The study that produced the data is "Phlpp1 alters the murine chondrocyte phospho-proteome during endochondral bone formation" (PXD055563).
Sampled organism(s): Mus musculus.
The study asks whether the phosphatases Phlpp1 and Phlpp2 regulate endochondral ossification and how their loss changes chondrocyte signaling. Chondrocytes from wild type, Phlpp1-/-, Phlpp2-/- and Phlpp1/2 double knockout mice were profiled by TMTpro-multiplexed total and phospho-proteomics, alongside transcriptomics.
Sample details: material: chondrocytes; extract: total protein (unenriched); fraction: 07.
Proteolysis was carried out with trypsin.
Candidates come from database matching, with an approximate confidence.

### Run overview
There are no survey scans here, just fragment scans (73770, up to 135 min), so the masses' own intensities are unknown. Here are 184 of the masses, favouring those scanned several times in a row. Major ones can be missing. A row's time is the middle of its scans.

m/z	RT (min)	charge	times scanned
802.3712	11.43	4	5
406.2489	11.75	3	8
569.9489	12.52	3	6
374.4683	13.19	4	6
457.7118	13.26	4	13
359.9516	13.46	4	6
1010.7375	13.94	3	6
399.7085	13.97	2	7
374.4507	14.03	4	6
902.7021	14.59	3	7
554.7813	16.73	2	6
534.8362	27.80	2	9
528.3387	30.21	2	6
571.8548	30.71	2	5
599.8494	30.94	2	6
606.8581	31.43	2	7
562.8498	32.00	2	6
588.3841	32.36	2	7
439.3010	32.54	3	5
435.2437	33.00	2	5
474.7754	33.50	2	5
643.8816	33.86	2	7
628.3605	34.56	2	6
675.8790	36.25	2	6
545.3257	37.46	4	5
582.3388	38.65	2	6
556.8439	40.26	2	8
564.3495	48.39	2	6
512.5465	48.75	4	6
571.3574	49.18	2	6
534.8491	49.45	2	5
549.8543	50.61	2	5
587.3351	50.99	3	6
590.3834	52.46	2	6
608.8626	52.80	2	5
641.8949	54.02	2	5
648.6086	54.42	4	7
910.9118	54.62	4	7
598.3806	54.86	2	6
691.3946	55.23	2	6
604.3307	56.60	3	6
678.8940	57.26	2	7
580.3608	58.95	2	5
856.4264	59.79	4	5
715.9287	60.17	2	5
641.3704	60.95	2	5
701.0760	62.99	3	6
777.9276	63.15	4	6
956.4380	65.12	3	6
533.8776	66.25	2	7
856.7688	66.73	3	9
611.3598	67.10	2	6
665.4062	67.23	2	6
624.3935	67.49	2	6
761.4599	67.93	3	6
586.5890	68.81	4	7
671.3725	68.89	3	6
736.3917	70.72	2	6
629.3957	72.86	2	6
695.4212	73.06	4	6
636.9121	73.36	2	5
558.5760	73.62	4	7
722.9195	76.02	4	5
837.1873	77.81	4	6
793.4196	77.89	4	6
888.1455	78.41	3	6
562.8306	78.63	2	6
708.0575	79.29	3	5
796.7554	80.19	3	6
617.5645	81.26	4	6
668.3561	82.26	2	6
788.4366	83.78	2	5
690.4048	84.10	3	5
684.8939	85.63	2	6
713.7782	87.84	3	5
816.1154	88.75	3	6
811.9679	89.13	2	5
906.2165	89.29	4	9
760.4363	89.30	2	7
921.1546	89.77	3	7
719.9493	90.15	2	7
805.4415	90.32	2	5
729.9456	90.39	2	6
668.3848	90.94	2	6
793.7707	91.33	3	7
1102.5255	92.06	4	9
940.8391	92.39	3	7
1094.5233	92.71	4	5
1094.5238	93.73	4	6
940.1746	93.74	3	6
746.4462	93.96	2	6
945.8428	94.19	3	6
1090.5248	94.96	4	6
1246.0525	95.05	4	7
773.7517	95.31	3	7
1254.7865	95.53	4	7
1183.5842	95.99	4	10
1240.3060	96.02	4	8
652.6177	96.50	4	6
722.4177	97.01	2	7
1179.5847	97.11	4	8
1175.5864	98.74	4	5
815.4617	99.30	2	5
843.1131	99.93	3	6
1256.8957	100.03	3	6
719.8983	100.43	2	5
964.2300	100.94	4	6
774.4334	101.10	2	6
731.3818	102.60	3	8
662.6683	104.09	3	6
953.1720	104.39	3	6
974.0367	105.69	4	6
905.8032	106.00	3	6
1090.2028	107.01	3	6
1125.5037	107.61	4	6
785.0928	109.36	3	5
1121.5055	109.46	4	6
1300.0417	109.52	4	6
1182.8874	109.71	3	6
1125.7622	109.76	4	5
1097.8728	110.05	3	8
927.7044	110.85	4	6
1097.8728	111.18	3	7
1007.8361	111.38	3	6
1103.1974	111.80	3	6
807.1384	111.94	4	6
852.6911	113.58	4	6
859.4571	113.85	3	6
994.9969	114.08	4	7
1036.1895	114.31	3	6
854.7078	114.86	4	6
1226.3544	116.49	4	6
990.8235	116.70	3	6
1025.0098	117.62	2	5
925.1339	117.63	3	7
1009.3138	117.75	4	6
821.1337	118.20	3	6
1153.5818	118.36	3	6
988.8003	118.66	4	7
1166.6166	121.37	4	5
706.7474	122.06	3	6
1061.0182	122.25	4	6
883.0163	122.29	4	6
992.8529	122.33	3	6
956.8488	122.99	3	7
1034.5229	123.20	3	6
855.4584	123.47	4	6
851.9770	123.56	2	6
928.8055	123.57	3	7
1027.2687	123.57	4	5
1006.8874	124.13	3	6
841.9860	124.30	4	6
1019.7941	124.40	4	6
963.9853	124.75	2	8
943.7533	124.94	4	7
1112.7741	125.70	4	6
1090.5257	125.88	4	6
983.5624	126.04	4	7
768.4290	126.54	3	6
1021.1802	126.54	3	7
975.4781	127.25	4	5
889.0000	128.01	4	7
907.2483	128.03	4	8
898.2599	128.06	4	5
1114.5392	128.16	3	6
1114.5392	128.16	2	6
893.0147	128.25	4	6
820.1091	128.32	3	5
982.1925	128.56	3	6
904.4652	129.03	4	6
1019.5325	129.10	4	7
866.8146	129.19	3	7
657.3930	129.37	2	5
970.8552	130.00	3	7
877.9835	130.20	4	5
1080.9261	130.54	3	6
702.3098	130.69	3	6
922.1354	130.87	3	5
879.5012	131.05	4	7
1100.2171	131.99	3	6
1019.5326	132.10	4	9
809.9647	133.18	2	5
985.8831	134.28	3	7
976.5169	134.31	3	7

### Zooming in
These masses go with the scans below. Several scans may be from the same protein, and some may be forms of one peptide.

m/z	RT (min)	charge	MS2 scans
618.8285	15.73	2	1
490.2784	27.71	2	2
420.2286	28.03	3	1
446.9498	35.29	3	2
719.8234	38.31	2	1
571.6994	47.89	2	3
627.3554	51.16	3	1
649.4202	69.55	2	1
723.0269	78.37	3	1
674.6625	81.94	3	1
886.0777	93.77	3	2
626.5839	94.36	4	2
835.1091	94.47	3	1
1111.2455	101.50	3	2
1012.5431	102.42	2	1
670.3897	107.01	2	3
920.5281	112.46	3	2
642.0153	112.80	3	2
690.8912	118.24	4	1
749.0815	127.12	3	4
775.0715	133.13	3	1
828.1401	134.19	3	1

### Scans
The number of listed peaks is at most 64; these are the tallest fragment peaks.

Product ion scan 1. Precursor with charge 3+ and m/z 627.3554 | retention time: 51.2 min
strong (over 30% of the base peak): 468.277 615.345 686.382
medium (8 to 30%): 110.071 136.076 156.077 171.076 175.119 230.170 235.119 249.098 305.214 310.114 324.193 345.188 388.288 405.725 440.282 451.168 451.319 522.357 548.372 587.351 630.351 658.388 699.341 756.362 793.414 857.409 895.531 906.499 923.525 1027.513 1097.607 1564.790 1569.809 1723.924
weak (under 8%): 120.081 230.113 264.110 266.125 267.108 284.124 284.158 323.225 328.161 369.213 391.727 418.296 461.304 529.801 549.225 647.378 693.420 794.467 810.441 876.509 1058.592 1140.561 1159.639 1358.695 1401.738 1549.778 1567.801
Best candidate: (+304.21)-RGEYIYTGNAK(+304.21) (99%)
Fragment annotation: Y immonium 136.076, cleaved tag 305.214, b3++ 324.193, b4++ 405.725, y1 451.319, y2 522.357, b3-NH3 630.351, b3 647.378, y4 693.420, b4-NH3 793.414, y5 794.467, b4 810.441, a5 895.531, b5-NH3 906.499, b5 923.525, b9 1358.695, y10-H2O 1401.738

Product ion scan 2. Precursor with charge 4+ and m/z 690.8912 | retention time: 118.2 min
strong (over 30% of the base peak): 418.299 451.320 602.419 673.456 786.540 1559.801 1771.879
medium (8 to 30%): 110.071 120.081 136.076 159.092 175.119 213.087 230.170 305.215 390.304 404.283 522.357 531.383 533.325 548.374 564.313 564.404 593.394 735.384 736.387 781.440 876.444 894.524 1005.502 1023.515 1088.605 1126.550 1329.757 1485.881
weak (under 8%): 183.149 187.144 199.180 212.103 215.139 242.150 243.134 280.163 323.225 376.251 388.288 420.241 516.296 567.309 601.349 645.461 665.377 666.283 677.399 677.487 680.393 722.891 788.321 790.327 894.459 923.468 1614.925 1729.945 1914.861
Best candidate: (+304.21)-DFLTLHGLQDDPDLQALLK(+304.21) (99%)
Fragment annotation: H immonium 110.071, F immonium 120.081, cleaved tag 305.215, b1 420.241, y1 451.320, b6++ 516.296, y2 564.404, b2 567.309, b8++ 601.349, b9++ 665.377, y3 677.487, b3 680.393, b10++ 722.891, b4 781.440, b5 894.524, b7 1088.605, b9 1329.757, b11 1559.801, b13 1771.879
Likely interfering peptide: (+304.21)-LLAALLEDEGGNGRPLLQAAK(+304.21), 4+, precursor 690.16. Ions: y2 522.357, b2 531.383, y3 593.394, b3 602.419, b4 673.456, b5 786.540, y12 1485.881, y13 1614.925, y14 1729.945

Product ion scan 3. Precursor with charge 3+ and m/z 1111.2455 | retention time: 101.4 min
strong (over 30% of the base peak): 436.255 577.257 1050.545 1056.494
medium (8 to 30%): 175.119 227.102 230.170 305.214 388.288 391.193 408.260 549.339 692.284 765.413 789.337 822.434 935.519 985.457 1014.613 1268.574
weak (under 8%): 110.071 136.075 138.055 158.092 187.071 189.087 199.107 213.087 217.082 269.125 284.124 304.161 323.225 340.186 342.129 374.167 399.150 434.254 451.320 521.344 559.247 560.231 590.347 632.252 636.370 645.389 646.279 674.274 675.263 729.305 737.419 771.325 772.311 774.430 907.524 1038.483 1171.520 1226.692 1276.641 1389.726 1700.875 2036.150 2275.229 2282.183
Best candidate: (+304.21)-MISEGLDPELLEK(+304.21)PDAPVPN(+0.98)GESER (99%)
Fragment annotation: y1-NH3 158.092, y1 175.119, int EG 187.071, int SE-CO 189.087, int PE-CO 199.107, int DP 213.087, int SE 217.082, int PE 227.102, int PDA 284.124, y2 304.161, cleaved tag 305.214, int PEL 340.186, int DPE 342.129, y3-NH3 374.167, y3 391.193, int PN(+0.98)GE 399.150, a1 408.260, b1 436.255, a2 521.344, b2 549.339, y5-H2O 559.247, y5-NH3 560.231, y5 577.257, b3 636.370, int K(+304.21)PD 645.389, y6-H2O 674.274, y6-NH3 675.263, y6 692.284, a4 737.419, b4 765.413, y7-H2O 771.325, y7-NH3 772.311, int EK(+304.21)PD 774.430, y7 789.337, b5 822.434, a6 907.524, b6 935.519, y9 985.457, int PELLEK(+304.21) 1014.613, y10-H2O 1038.483, b7 1050.545, y10 1056.494, y11 1171.520, y12 1268.574, b9 1276.641, b10 1389.726, y13 1700.875, y18 2282.183

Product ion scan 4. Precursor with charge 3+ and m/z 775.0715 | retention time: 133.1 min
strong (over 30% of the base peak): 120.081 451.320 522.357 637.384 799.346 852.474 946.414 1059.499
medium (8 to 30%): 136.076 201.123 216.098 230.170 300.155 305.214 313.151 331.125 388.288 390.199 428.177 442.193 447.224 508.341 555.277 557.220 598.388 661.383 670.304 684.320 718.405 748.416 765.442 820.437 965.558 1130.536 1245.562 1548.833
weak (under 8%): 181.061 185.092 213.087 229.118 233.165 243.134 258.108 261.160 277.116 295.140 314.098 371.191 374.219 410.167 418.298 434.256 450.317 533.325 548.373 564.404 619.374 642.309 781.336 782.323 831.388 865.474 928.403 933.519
Best candidate: DPSQELEFIADILSQDAK(+304.21) (98%)
Fragment annotation: F immonium 120.081, a2 185.092, int LS 201.123, b2 213.087, int SQ 216.098, int DI 229.118, int FI-CO 233.165, int EL 243.134, int QE 258.108, int FI 261.160, int EF 277.116, int PSQ-H2O 295.140, int IAD 300.155, cleaved tag 305.214, int PSQ 313.151, int SQD 331.125, int QEL 371.191, y4-H2O++ 374.219, int LEF 390.199, b4-H2O 410.167, b4 428.177, int PSQE 442.193, int FIAD 447.224, y1 451.320, y2 522.357, int PSQEL 555.277, b5 557.220, y3-H2O 619.374, y3 637.384, a6 642.309, b6 670.304, int PSQELE 684.320, y4-NH3 748.416, y4 765.442, b7-H2O 781.336, b7-NH3 782.323, b7 799.346, y5 852.474, b8-H2O 928.403, b8 946.414, y6 965.558, b9 1059.499, b10 1130.536, b11 1245.562

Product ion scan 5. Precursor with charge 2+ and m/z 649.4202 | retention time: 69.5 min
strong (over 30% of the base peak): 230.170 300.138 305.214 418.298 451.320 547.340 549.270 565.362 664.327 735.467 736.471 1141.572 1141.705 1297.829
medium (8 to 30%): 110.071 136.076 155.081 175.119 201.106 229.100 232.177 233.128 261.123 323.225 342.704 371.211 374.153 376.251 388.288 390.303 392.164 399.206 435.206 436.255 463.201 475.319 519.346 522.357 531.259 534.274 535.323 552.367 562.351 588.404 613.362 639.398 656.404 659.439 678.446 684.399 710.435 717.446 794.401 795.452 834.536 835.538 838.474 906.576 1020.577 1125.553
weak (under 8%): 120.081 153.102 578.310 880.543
Best candidate: (+304.21)-LGLASTK(+304.21) (99%)
Fragment annotation: cleaved tag 305.214, a1 390.303, b1 418.298, y1 451.320, b2 475.319, y2 552.367, b3 588.404, y3 639.398, b4 659.439, y4 710.435, y6 880.543, precursor 1297.829

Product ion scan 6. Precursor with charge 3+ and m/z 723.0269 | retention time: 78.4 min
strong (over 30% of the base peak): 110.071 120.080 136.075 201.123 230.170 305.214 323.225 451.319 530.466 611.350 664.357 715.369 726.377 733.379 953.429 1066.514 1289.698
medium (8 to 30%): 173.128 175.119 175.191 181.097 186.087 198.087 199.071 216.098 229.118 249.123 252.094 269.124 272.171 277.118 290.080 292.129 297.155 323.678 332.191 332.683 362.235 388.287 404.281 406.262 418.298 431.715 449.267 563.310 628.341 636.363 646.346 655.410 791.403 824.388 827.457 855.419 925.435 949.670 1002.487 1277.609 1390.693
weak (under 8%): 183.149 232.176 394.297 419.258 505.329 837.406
Best candidate: (+304.21)-GSNTC(+57.02)ELVFEDC(+57.02)K(+304.21) (99%)
Fragment annotation: F immonium 120.080, cleaved tag 305.214, b1 362.235, b2 449.267, y1 451.319, b3 563.310, y2 611.350, a4 636.363, b4-H2O 646.346, b4 664.357, y3 726.377, b5 824.388, y4-H2O 837.406, y4 855.419, a6 925.435, b6 953.429, y5 1002.487, b7 1066.514

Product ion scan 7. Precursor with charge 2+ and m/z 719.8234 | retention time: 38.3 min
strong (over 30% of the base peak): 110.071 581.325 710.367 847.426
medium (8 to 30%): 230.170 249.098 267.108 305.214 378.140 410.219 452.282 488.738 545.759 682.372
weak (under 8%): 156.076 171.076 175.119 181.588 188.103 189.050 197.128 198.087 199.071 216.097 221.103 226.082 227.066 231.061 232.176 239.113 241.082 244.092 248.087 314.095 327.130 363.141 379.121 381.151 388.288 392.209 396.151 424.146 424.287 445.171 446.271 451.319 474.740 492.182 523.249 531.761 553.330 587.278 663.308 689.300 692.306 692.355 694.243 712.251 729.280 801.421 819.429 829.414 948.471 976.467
Best candidate: (+304.21)-FEEHENTND (98%)
Fragment annotation: H immonium 110.071, int NT-CO 188.103, int NT-H2O 198.087, int NT 216.097, int EN-H2O 226.082, y2-NH3 231.061, int EH-CO 239.113, int EN 244.092, y2 248.087, int EH-H2O 249.098, int EH 267.108, cleaved tag 305.214, int HEN-H2O 363.141, int EEH-H2O 378.140, int HEN 381.151, int EEH 396.151, a1 424.287, y4-H2O 445.171, b1 452.282, b5++ 488.738, b6++ 545.759, a2 553.330, b2 581.325, b7-H2O++ 587.278, a3 682.372, b3-H2O 692.355, b3 710.367, y6-NH3 712.251, y6 729.280, a4 819.429, b4-H2O 829.414, b4 847.426, a5 948.471, b5 976.467

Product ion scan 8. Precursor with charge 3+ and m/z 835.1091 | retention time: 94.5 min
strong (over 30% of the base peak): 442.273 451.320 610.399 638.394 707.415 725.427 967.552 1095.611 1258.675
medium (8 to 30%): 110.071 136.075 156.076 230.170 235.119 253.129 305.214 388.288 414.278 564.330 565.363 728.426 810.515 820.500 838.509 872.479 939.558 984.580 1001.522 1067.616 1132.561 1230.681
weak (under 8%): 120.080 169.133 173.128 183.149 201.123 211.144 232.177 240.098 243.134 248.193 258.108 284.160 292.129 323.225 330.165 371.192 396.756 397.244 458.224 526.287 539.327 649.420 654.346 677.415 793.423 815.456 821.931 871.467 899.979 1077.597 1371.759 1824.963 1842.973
Best candidate: (+304.21)-HPVSLEQYLMEGSYNK(+304.21) (99%)
Fragment annotation: H immonium 110.071, Y immonium 136.075, int SL-CO 173.128, int SL 201.123, int EQ-H2O 240.098, int LE 243.134, int EQ 258.108, int PVS 284.160, int QY 292.129, cleaved tag 305.214, int SLE 330.165, int LEQ 371.192, int PVSL 397.244, a1 414.278, b1 442.273, y1 451.320, int SLEQ 458.224, int PVSLE 526.287, b2 539.327, y2 565.363, a3 610.399, b3 638.394, int PVSLEQ 654.346, b4-H2O 707.415, b4 725.427, y3 728.426, a5 810.515, y4 815.456, b5-H2O 820.500, b5 838.509, y5 872.479, a6 939.558, b6 967.552, y6 1001.522, a7 1067.616, b7-H2O 1077.597, b7 1095.611, y7 1132.561, a8 1230.681, b8 1258.675, b9 1371.759

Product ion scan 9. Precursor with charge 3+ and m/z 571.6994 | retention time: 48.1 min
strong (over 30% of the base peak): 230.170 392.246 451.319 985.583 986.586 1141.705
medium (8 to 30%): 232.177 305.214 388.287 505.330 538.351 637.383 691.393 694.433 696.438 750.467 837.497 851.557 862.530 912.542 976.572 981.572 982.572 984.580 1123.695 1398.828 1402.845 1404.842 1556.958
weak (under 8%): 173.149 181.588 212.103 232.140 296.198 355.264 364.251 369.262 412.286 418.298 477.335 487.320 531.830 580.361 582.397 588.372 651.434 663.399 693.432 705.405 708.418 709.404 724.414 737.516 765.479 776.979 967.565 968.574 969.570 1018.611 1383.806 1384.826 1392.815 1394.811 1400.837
Best candidate: (+304.21)-K(+304.21)NPNLSK(+304.21) (99%)
Fragment annotation: cleaved tag 305.214, b1++ 369.262, y1 451.319, b4++ 531.830, y2 538.351, b5++ 588.372, y3 651.434, b1 737.516, y4 765.479, b2 851.557, y5 862.530, y6 976.572

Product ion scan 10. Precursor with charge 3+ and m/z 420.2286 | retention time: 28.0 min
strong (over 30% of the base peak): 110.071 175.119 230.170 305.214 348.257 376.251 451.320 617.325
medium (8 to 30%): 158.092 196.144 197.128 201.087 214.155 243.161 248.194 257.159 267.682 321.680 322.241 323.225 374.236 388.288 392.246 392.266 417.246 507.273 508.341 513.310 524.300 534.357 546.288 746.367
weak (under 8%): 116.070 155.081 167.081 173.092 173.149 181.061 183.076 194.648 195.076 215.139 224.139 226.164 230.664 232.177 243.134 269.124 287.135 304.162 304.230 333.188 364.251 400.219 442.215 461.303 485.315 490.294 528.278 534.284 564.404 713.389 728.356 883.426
Best candidate: (+304.21)-AHEAELER (99%)
Fragment annotation: H immonium 110.071, y1-NH3 158.092, int EA-CO 173.092, y1 175.119, int EA-H2O 183.076, int EA 201.087, int EL-CO 215.139, int EL 243.134, b2++ 257.159, y2-NH3 287.135, y2 304.162, cleaved tag 305.214, b3++ 321.680, a1 348.257, b1 376.251, y3-NH3 400.219, y3 417.246, y7++ 442.215, a2 485.315, b2 513.310, y4-H2O 528.278, y4 546.288, y5 617.325, b4 713.389, y6-H2O 728.356, y6 746.367, y7 883.426

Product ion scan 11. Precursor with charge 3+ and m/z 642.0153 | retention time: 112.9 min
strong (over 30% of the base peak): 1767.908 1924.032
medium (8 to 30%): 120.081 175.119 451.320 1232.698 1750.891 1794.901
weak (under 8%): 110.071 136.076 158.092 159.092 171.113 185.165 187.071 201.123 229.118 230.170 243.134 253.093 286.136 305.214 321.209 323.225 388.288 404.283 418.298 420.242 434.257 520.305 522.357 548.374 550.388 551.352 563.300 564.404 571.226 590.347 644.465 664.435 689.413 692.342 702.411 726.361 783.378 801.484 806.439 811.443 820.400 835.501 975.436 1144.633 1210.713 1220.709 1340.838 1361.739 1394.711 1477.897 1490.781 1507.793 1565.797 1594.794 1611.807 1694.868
Best candidate: unassigned

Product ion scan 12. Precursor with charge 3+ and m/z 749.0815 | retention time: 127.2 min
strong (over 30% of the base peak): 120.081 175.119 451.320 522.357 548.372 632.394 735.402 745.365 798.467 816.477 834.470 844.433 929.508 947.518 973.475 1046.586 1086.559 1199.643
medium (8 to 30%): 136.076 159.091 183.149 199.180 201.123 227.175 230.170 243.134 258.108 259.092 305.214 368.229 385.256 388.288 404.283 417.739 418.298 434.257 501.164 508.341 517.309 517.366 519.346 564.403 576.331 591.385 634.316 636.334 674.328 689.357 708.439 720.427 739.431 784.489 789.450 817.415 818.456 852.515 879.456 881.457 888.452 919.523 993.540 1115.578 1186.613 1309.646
Best candidate: (+304.21)-VLDPSMVILEVAC(+57.02)EPIR (99%)
Fragment annotation: y1 175.119, int IL-CO 199.180, int IL 227.175, int LE 243.134, cleaved tag 305.214, y3-NH3 368.229, y3 385.256, b1 404.283, b2 517.366, b3 632.394, y5 674.328, y6 745.365, b5-H2O 798.467, b5 816.477, y7 844.433, a6 919.523, b6-H2O 929.508, b6 947.518, y8 973.475, b7 1046.586, y9 1086.559, y10 1199.643

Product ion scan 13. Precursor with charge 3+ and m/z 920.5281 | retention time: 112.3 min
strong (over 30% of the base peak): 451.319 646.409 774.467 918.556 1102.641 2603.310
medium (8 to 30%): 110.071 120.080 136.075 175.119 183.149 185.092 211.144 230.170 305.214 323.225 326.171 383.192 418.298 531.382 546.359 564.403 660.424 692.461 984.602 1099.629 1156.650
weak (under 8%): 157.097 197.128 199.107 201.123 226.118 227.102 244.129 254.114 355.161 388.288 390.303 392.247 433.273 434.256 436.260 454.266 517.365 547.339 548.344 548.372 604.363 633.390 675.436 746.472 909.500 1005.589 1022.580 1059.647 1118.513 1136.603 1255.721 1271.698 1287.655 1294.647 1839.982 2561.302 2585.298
Best candidate: (+304.21)-LLDQPLDGVTTSLPSPEQLK(+304.21) (99%)
Fragment annotation: int GV 157.097, int PL-CO 183.149, int PS 185.092, int PE-CO 199.107, int VT 201.123, int PL 211.144, int QP 226.118, int PE 227.102, cleaved tag 305.214, int PLD 326.171, int PEQ 355.161, int PLDG 383.192, a1 390.303, b1 418.298, y1 451.319, b2 531.382, y2 564.403, b3 646.409, y3-NH3 675.436, y3 692.461, a4 746.472, b4 774.467, y5 918.556, b6 984.602, y6 1005.589, b7 1099.629, y7 1102.641, b8 1156.650, b9 1255.721

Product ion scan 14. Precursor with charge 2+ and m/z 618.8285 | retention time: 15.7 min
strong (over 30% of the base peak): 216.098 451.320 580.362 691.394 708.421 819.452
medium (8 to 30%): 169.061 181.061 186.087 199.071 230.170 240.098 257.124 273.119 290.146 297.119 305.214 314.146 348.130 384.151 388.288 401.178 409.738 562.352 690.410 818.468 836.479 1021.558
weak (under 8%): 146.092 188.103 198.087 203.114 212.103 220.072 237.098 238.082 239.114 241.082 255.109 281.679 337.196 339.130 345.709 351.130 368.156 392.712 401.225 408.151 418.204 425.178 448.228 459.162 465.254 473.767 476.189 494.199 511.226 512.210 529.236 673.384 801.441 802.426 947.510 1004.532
Best candidate: SQGQQQEK(+304.21) (99%)
Fragment annotation: int QG 186.087, a2 188.103, b2-H2O 198.087, b2-NH3 199.071, b2 216.098, b3-H2O 255.109, int QQ 257.124, b3 273.119, cleaved tag 305.214, int QGQ 314.146, b4-NH3 384.151, b4 401.178, y4-H2O++ 409.738, y1 451.320, y5-H2O++ 473.767, b5-H2O 511.226, b5-NH3 512.210, b5 529.236, y2-H2O 562.352, y2 580.362, y3-H2O 690.410, y3-NH3 691.394, y3 708.421, y4-H2O 818.468, y4-NH3 819.452, y4 836.479, y5-NH3 947.510, y6-NH3 1004.532, y6 1021.558

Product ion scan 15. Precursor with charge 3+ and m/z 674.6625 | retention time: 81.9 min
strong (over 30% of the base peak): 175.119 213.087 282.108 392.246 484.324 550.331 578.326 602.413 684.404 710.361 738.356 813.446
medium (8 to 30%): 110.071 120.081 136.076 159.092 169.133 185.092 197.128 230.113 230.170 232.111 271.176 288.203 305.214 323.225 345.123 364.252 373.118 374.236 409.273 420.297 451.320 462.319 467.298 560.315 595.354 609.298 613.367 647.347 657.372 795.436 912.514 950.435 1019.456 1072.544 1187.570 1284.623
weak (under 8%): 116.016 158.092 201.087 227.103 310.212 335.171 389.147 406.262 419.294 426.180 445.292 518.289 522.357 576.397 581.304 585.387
Best candidate: (+304.21)-SWC(+57.02)PDC(+57.02)VEAEPVIR (99%)
Fragment annotation: y1-NH3 158.092, W immonium 159.092, int PV-CO 169.133, y1 175.119, int PD-CO 185.092, int PV 197.128, int EA 201.087, int PD 213.087, int EP 227.103, y2-NH3 271.176, y2 288.203, cleaved tag 305.214, int PVI 310.212, a1 364.252, int C(+57.02)PD 373.118, int C(+57.02)VE 389.147, b1 392.246, y4-NH3 467.298, y4 484.324, a2 550.331, b2-H2O 560.315, b2 578.326, y5-H2O 595.354, y5 613.367, y6 684.404, a3 710.361, b3 738.356, y7-H2O 795.436, y7 813.446, y8 912.514, b5 950.435, y9 1072.544, y10 1187.570, y11 1284.623

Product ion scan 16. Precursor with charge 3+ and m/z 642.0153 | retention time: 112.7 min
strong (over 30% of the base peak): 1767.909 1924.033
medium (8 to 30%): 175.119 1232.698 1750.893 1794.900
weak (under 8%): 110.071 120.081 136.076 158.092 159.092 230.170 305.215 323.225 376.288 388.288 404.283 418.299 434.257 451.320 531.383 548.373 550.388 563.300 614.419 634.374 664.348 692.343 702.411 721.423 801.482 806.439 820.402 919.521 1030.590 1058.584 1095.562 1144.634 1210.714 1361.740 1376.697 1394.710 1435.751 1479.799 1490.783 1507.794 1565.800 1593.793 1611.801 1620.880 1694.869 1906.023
Best candidate: no confident match

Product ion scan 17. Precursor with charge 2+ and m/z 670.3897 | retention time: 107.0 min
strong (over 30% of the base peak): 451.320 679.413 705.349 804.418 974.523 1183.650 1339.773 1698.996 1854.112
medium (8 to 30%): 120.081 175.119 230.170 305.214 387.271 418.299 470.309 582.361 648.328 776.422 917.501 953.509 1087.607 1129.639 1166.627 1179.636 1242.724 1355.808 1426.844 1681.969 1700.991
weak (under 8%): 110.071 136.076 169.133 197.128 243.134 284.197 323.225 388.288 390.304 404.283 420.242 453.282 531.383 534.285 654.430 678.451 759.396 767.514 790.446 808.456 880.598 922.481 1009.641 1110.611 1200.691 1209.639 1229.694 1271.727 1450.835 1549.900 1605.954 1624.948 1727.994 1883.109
Best candidate: (+304.21)-ILFC(+57.02)DVLR (90%)
Fragment annotation: F immonium 120.081, y1 175.119, cleaved tag 305.214, y3 387.271, a1 390.304, b1 418.299, b2 531.383, b3 678.451, y7 922.481, b5 953.509, precursor 1339.773

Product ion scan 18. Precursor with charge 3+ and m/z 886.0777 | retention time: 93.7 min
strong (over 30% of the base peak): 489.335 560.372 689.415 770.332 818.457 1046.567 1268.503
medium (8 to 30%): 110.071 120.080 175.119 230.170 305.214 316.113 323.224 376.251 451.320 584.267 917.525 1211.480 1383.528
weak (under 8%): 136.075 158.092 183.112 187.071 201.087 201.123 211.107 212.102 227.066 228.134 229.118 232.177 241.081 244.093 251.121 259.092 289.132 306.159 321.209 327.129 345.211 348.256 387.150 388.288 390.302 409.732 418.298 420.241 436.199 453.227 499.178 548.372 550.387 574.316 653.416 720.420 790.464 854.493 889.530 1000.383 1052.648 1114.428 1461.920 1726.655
Best candidate: (+304.21)-ALAEEVEVQDGPNDDGEMFMR (99%)
Fragment annotation: F immonium 120.080, y1-NH3 158.092, y1 175.119, int GE 187.071, int AE 201.087, int EV-CO 201.123, int EV-H2O 211.107, int PN 212.102, int VQ 228.134, int EV 229.118, int EE-H2O 241.081, int QD 244.093, int EE 259.092, y2-NH3 289.132, cleaved tag 305.214, y2 306.159, int PND 327.129, a1 348.256, b1 376.251, y3-NH3 436.199, y3 453.227, b2 489.335, int PNDDG 499.178, b3 560.372, y4 584.267, b4 689.415, y6 770.332, a5 790.464, b5 818.457, a6 889.530, b6 917.525, y8 1000.383, b7 1046.567, y9 1114.428, y10 1211.480, y11 1268.503, y12 1383.528

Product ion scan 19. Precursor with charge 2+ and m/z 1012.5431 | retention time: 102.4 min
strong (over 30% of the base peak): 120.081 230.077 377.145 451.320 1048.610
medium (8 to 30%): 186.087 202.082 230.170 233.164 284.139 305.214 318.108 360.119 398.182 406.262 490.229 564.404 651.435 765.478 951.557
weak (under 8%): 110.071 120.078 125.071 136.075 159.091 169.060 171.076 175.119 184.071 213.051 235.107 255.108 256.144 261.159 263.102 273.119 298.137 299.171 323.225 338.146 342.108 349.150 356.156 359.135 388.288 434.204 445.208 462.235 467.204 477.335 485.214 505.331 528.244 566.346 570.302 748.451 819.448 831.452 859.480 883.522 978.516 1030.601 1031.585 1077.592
Best candidate: NDFIGQSTIPWNSLK(+304.21) (99%)
Fragment annotation: F immonium 120.081, W immonium 159.091, int GQ 186.087, a2 202.082, b2-NH3 213.051, b2 230.077, int FI-CO 233.164, int DF-CO 235.107, int GQS-H2O 255.108, int PW-CO 256.144, int FI 261.159, int DF 263.102, int GQS 273.119, int PW 284.139, int IGQ 299.171, cleaved tag 305.214, a3 349.150, b3-H2O 359.135, b3-NH3 360.119, b3 377.145, int PWN 398.182, y1 451.320, a4 462.235, int PWNS 485.214, b4 490.229, y2 564.404, y3 651.435, y4-NH3 748.451, y4 765.478, y5 951.557, y6-H2O 1030.601, y6-NH3 1031.585, y6 1048.610

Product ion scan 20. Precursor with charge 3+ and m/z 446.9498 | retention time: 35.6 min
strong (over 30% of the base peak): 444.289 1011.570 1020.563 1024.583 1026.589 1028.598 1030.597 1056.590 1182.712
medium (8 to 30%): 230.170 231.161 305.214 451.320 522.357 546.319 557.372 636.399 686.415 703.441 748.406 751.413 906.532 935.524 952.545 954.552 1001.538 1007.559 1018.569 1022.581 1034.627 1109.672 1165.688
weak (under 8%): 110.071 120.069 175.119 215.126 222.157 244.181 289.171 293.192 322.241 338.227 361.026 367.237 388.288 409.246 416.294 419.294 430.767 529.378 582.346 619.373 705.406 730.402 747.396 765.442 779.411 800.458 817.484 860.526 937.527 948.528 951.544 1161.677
Best candidate: (+304.21)-RLGDAAK(+304.21) (90%)
Fragment annotation: b1++ 231.161, cleaved tag 305.214, b5++ 409.246, y1 451.320, y2 522.357, b2-NH3 557.372, y5 765.442, b5-NH3 800.458, b5 817.484

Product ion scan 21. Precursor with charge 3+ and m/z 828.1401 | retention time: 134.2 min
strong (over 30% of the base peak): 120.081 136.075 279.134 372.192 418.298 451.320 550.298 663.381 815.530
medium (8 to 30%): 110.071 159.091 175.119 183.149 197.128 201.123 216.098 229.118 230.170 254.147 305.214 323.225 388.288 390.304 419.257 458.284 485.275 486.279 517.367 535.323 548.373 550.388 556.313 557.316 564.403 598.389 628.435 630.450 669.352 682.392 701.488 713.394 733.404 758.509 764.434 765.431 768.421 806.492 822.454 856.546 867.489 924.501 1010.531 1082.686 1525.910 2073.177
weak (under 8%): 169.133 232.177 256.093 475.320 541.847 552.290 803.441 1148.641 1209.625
Best candidate: (+304.21)-LVLAGGPLGIMQAVLDHTIPY (90%)
Fragment annotation: H immonium 110.071, Y immonium 136.075, y2 279.134, cleaved tag 305.214, a1 390.304, b1 418.298, b2 517.367, b3 630.450, b4 701.488, b5 758.509, b6 815.530, y9-H2O 1010.531, b9 1082.686, b13 1525.910, b18-H2O 2073.177

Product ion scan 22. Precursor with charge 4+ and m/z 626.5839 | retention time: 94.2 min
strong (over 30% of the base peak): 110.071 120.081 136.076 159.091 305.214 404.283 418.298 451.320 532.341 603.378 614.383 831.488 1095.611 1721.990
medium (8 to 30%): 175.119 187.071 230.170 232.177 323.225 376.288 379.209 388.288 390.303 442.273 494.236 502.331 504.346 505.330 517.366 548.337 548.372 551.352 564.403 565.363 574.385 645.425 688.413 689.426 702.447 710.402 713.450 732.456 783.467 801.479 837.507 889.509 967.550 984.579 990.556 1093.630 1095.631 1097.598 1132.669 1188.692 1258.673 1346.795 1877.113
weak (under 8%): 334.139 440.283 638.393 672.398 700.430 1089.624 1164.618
The same neutral mass as scan 8, in a different charge state and at about the same time. The peaks in common include scan 8's b1, b3, b6, b7, b8, y1 and y2.
Best candidate: (+304.21)-HPVSLEQYLMEGSYNK(+304.21) (90%)
Fragment annotation: H immonium 110.071, Y immonium 136.076, cleaved tag 305.214, b1 442.273, y1 451.320, y2-NH3 548.337, y2 565.363, b3 638.393, b6 967.550, b7 1095.611, b8 1258.673

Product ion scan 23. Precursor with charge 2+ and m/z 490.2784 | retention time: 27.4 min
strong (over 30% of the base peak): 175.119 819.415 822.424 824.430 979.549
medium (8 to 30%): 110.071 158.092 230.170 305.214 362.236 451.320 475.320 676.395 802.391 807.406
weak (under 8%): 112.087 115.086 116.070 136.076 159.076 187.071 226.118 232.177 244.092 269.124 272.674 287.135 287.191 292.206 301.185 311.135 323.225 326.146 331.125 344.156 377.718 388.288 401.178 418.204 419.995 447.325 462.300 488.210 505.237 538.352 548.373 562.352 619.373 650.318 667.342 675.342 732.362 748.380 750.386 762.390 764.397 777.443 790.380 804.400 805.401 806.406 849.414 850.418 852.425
Best candidate: (+304.21)-GISGGER (90%)
Fragment annotation: R-NH3 immonium 112.087, y1-NH3 158.092, y1 175.119, y2-NH3 287.135, cleaved tag 305.214, y3-NH3 344.156, b1 362.236, y4-NH3 401.178, y4 418.204, a2 447.325, b2 475.320, y5-NH3 488.210, y5 505.237, b3 562.352, b4 619.373, b5 676.395, precursor 979.549

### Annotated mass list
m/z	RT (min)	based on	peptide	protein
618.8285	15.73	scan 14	SQGQQQEK(+304.21)	Agfg1
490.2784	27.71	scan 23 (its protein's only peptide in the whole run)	(+304.21)-GISGGER	Abcg2 (rests on one peptide)
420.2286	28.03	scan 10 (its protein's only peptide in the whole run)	(+304.21)-AHEAELER	Arhgap10 (rests on one peptide)
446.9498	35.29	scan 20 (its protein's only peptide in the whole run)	(+304.21)-RLGDAAK(+304.21)	Rnf130 (or a close relative) (rests on one peptide)
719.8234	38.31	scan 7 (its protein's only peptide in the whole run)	(+304.21)-FEEHENTND	Mier1 (rests on one peptide)
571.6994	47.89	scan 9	(+304.21)-K(+304.21)NPNLSK(+304.21)	Psmd8
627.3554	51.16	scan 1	(+304.21)-RGEYIYTGNAK(+304.21)	Rbbp5
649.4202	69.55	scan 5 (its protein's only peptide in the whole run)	(+304.21)-LGLASTK(+304.21)	Ppp1r37 (rests on one peptide)
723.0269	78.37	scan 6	(+304.21)-GSNTC(+57.02)ELVFEDC(+57.02)K(+304.21)	Ivd
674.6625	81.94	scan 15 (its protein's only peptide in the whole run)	(+304.21)-SWC(+57.02)PDC(+57.02)VEAEPVIR	Txndc17 (rests on one peptide)
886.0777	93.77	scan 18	(+304.21)-ALAEEVEVQDGPNDDGEMFMR	Cyc1
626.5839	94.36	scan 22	(+304.21)-HPVSLEQYLMEGSYNK(+304.21)	Psmd8
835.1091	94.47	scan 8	(+304.21)-HPVSLEQYLMEGSYNK(+304.21)	Psmd8
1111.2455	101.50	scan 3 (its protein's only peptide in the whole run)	(+304.21)-MISEGLDPELLEK(+304.21)PDAPVPN(+0.98)GESER	Washc3 (rests on one peptide)
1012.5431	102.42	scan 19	NDFIGQSTIPWNSLK(+304.21)	Plcd1
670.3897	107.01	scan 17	(+304.21)-ILFC(+57.02)DVLR	Plcd1
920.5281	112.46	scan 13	(+304.21)-LLDQPLDGVTTSLPSPEQLK(+304.21)	Plcd1
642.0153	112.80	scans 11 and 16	unknown	-
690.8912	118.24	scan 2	(+304.21)-DFLTLHGLQDDPDLQALLK(+304.21)	Plcd1
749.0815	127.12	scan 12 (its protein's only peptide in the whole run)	(+304.21)-VLDPSMVILEVAC(+57.02)EPIR	Anapc2 (rests on one peptide)
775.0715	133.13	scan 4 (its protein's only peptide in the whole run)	DPSQELEFIADILSQDAK(+304.21)	Fnta (rests on one peptide)
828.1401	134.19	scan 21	(+304.21)-LVLAGGPLGIMQAVLDHTIPY	Ivd

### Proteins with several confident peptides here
- Scans 2, 13, 17 and 19: 4 peptides of 1-phosphatidylinositol 4,5-bisphosphate phosphodiesterase delta-1 (Plcd1, Q8R3B1). These scans cover residues 6-24, 364-371, 413-432 and 713-727 of its 756 residues.
- Scans 6 and 21: 2 peptides of Isovaleryl-CoA dehydrogenase, mitochondrial (Ivd, Q9JHI5). These scans cover residues 248-260 and 286-306 of its 424 residues.
- Scans 8, 9 and 22: 2 peptides of 26S proteasome non-ATPase regulatory subunit 8 (Psmd8, Q9CX56). These scans cover residues 108-114 and 231-246 of its 353 residues.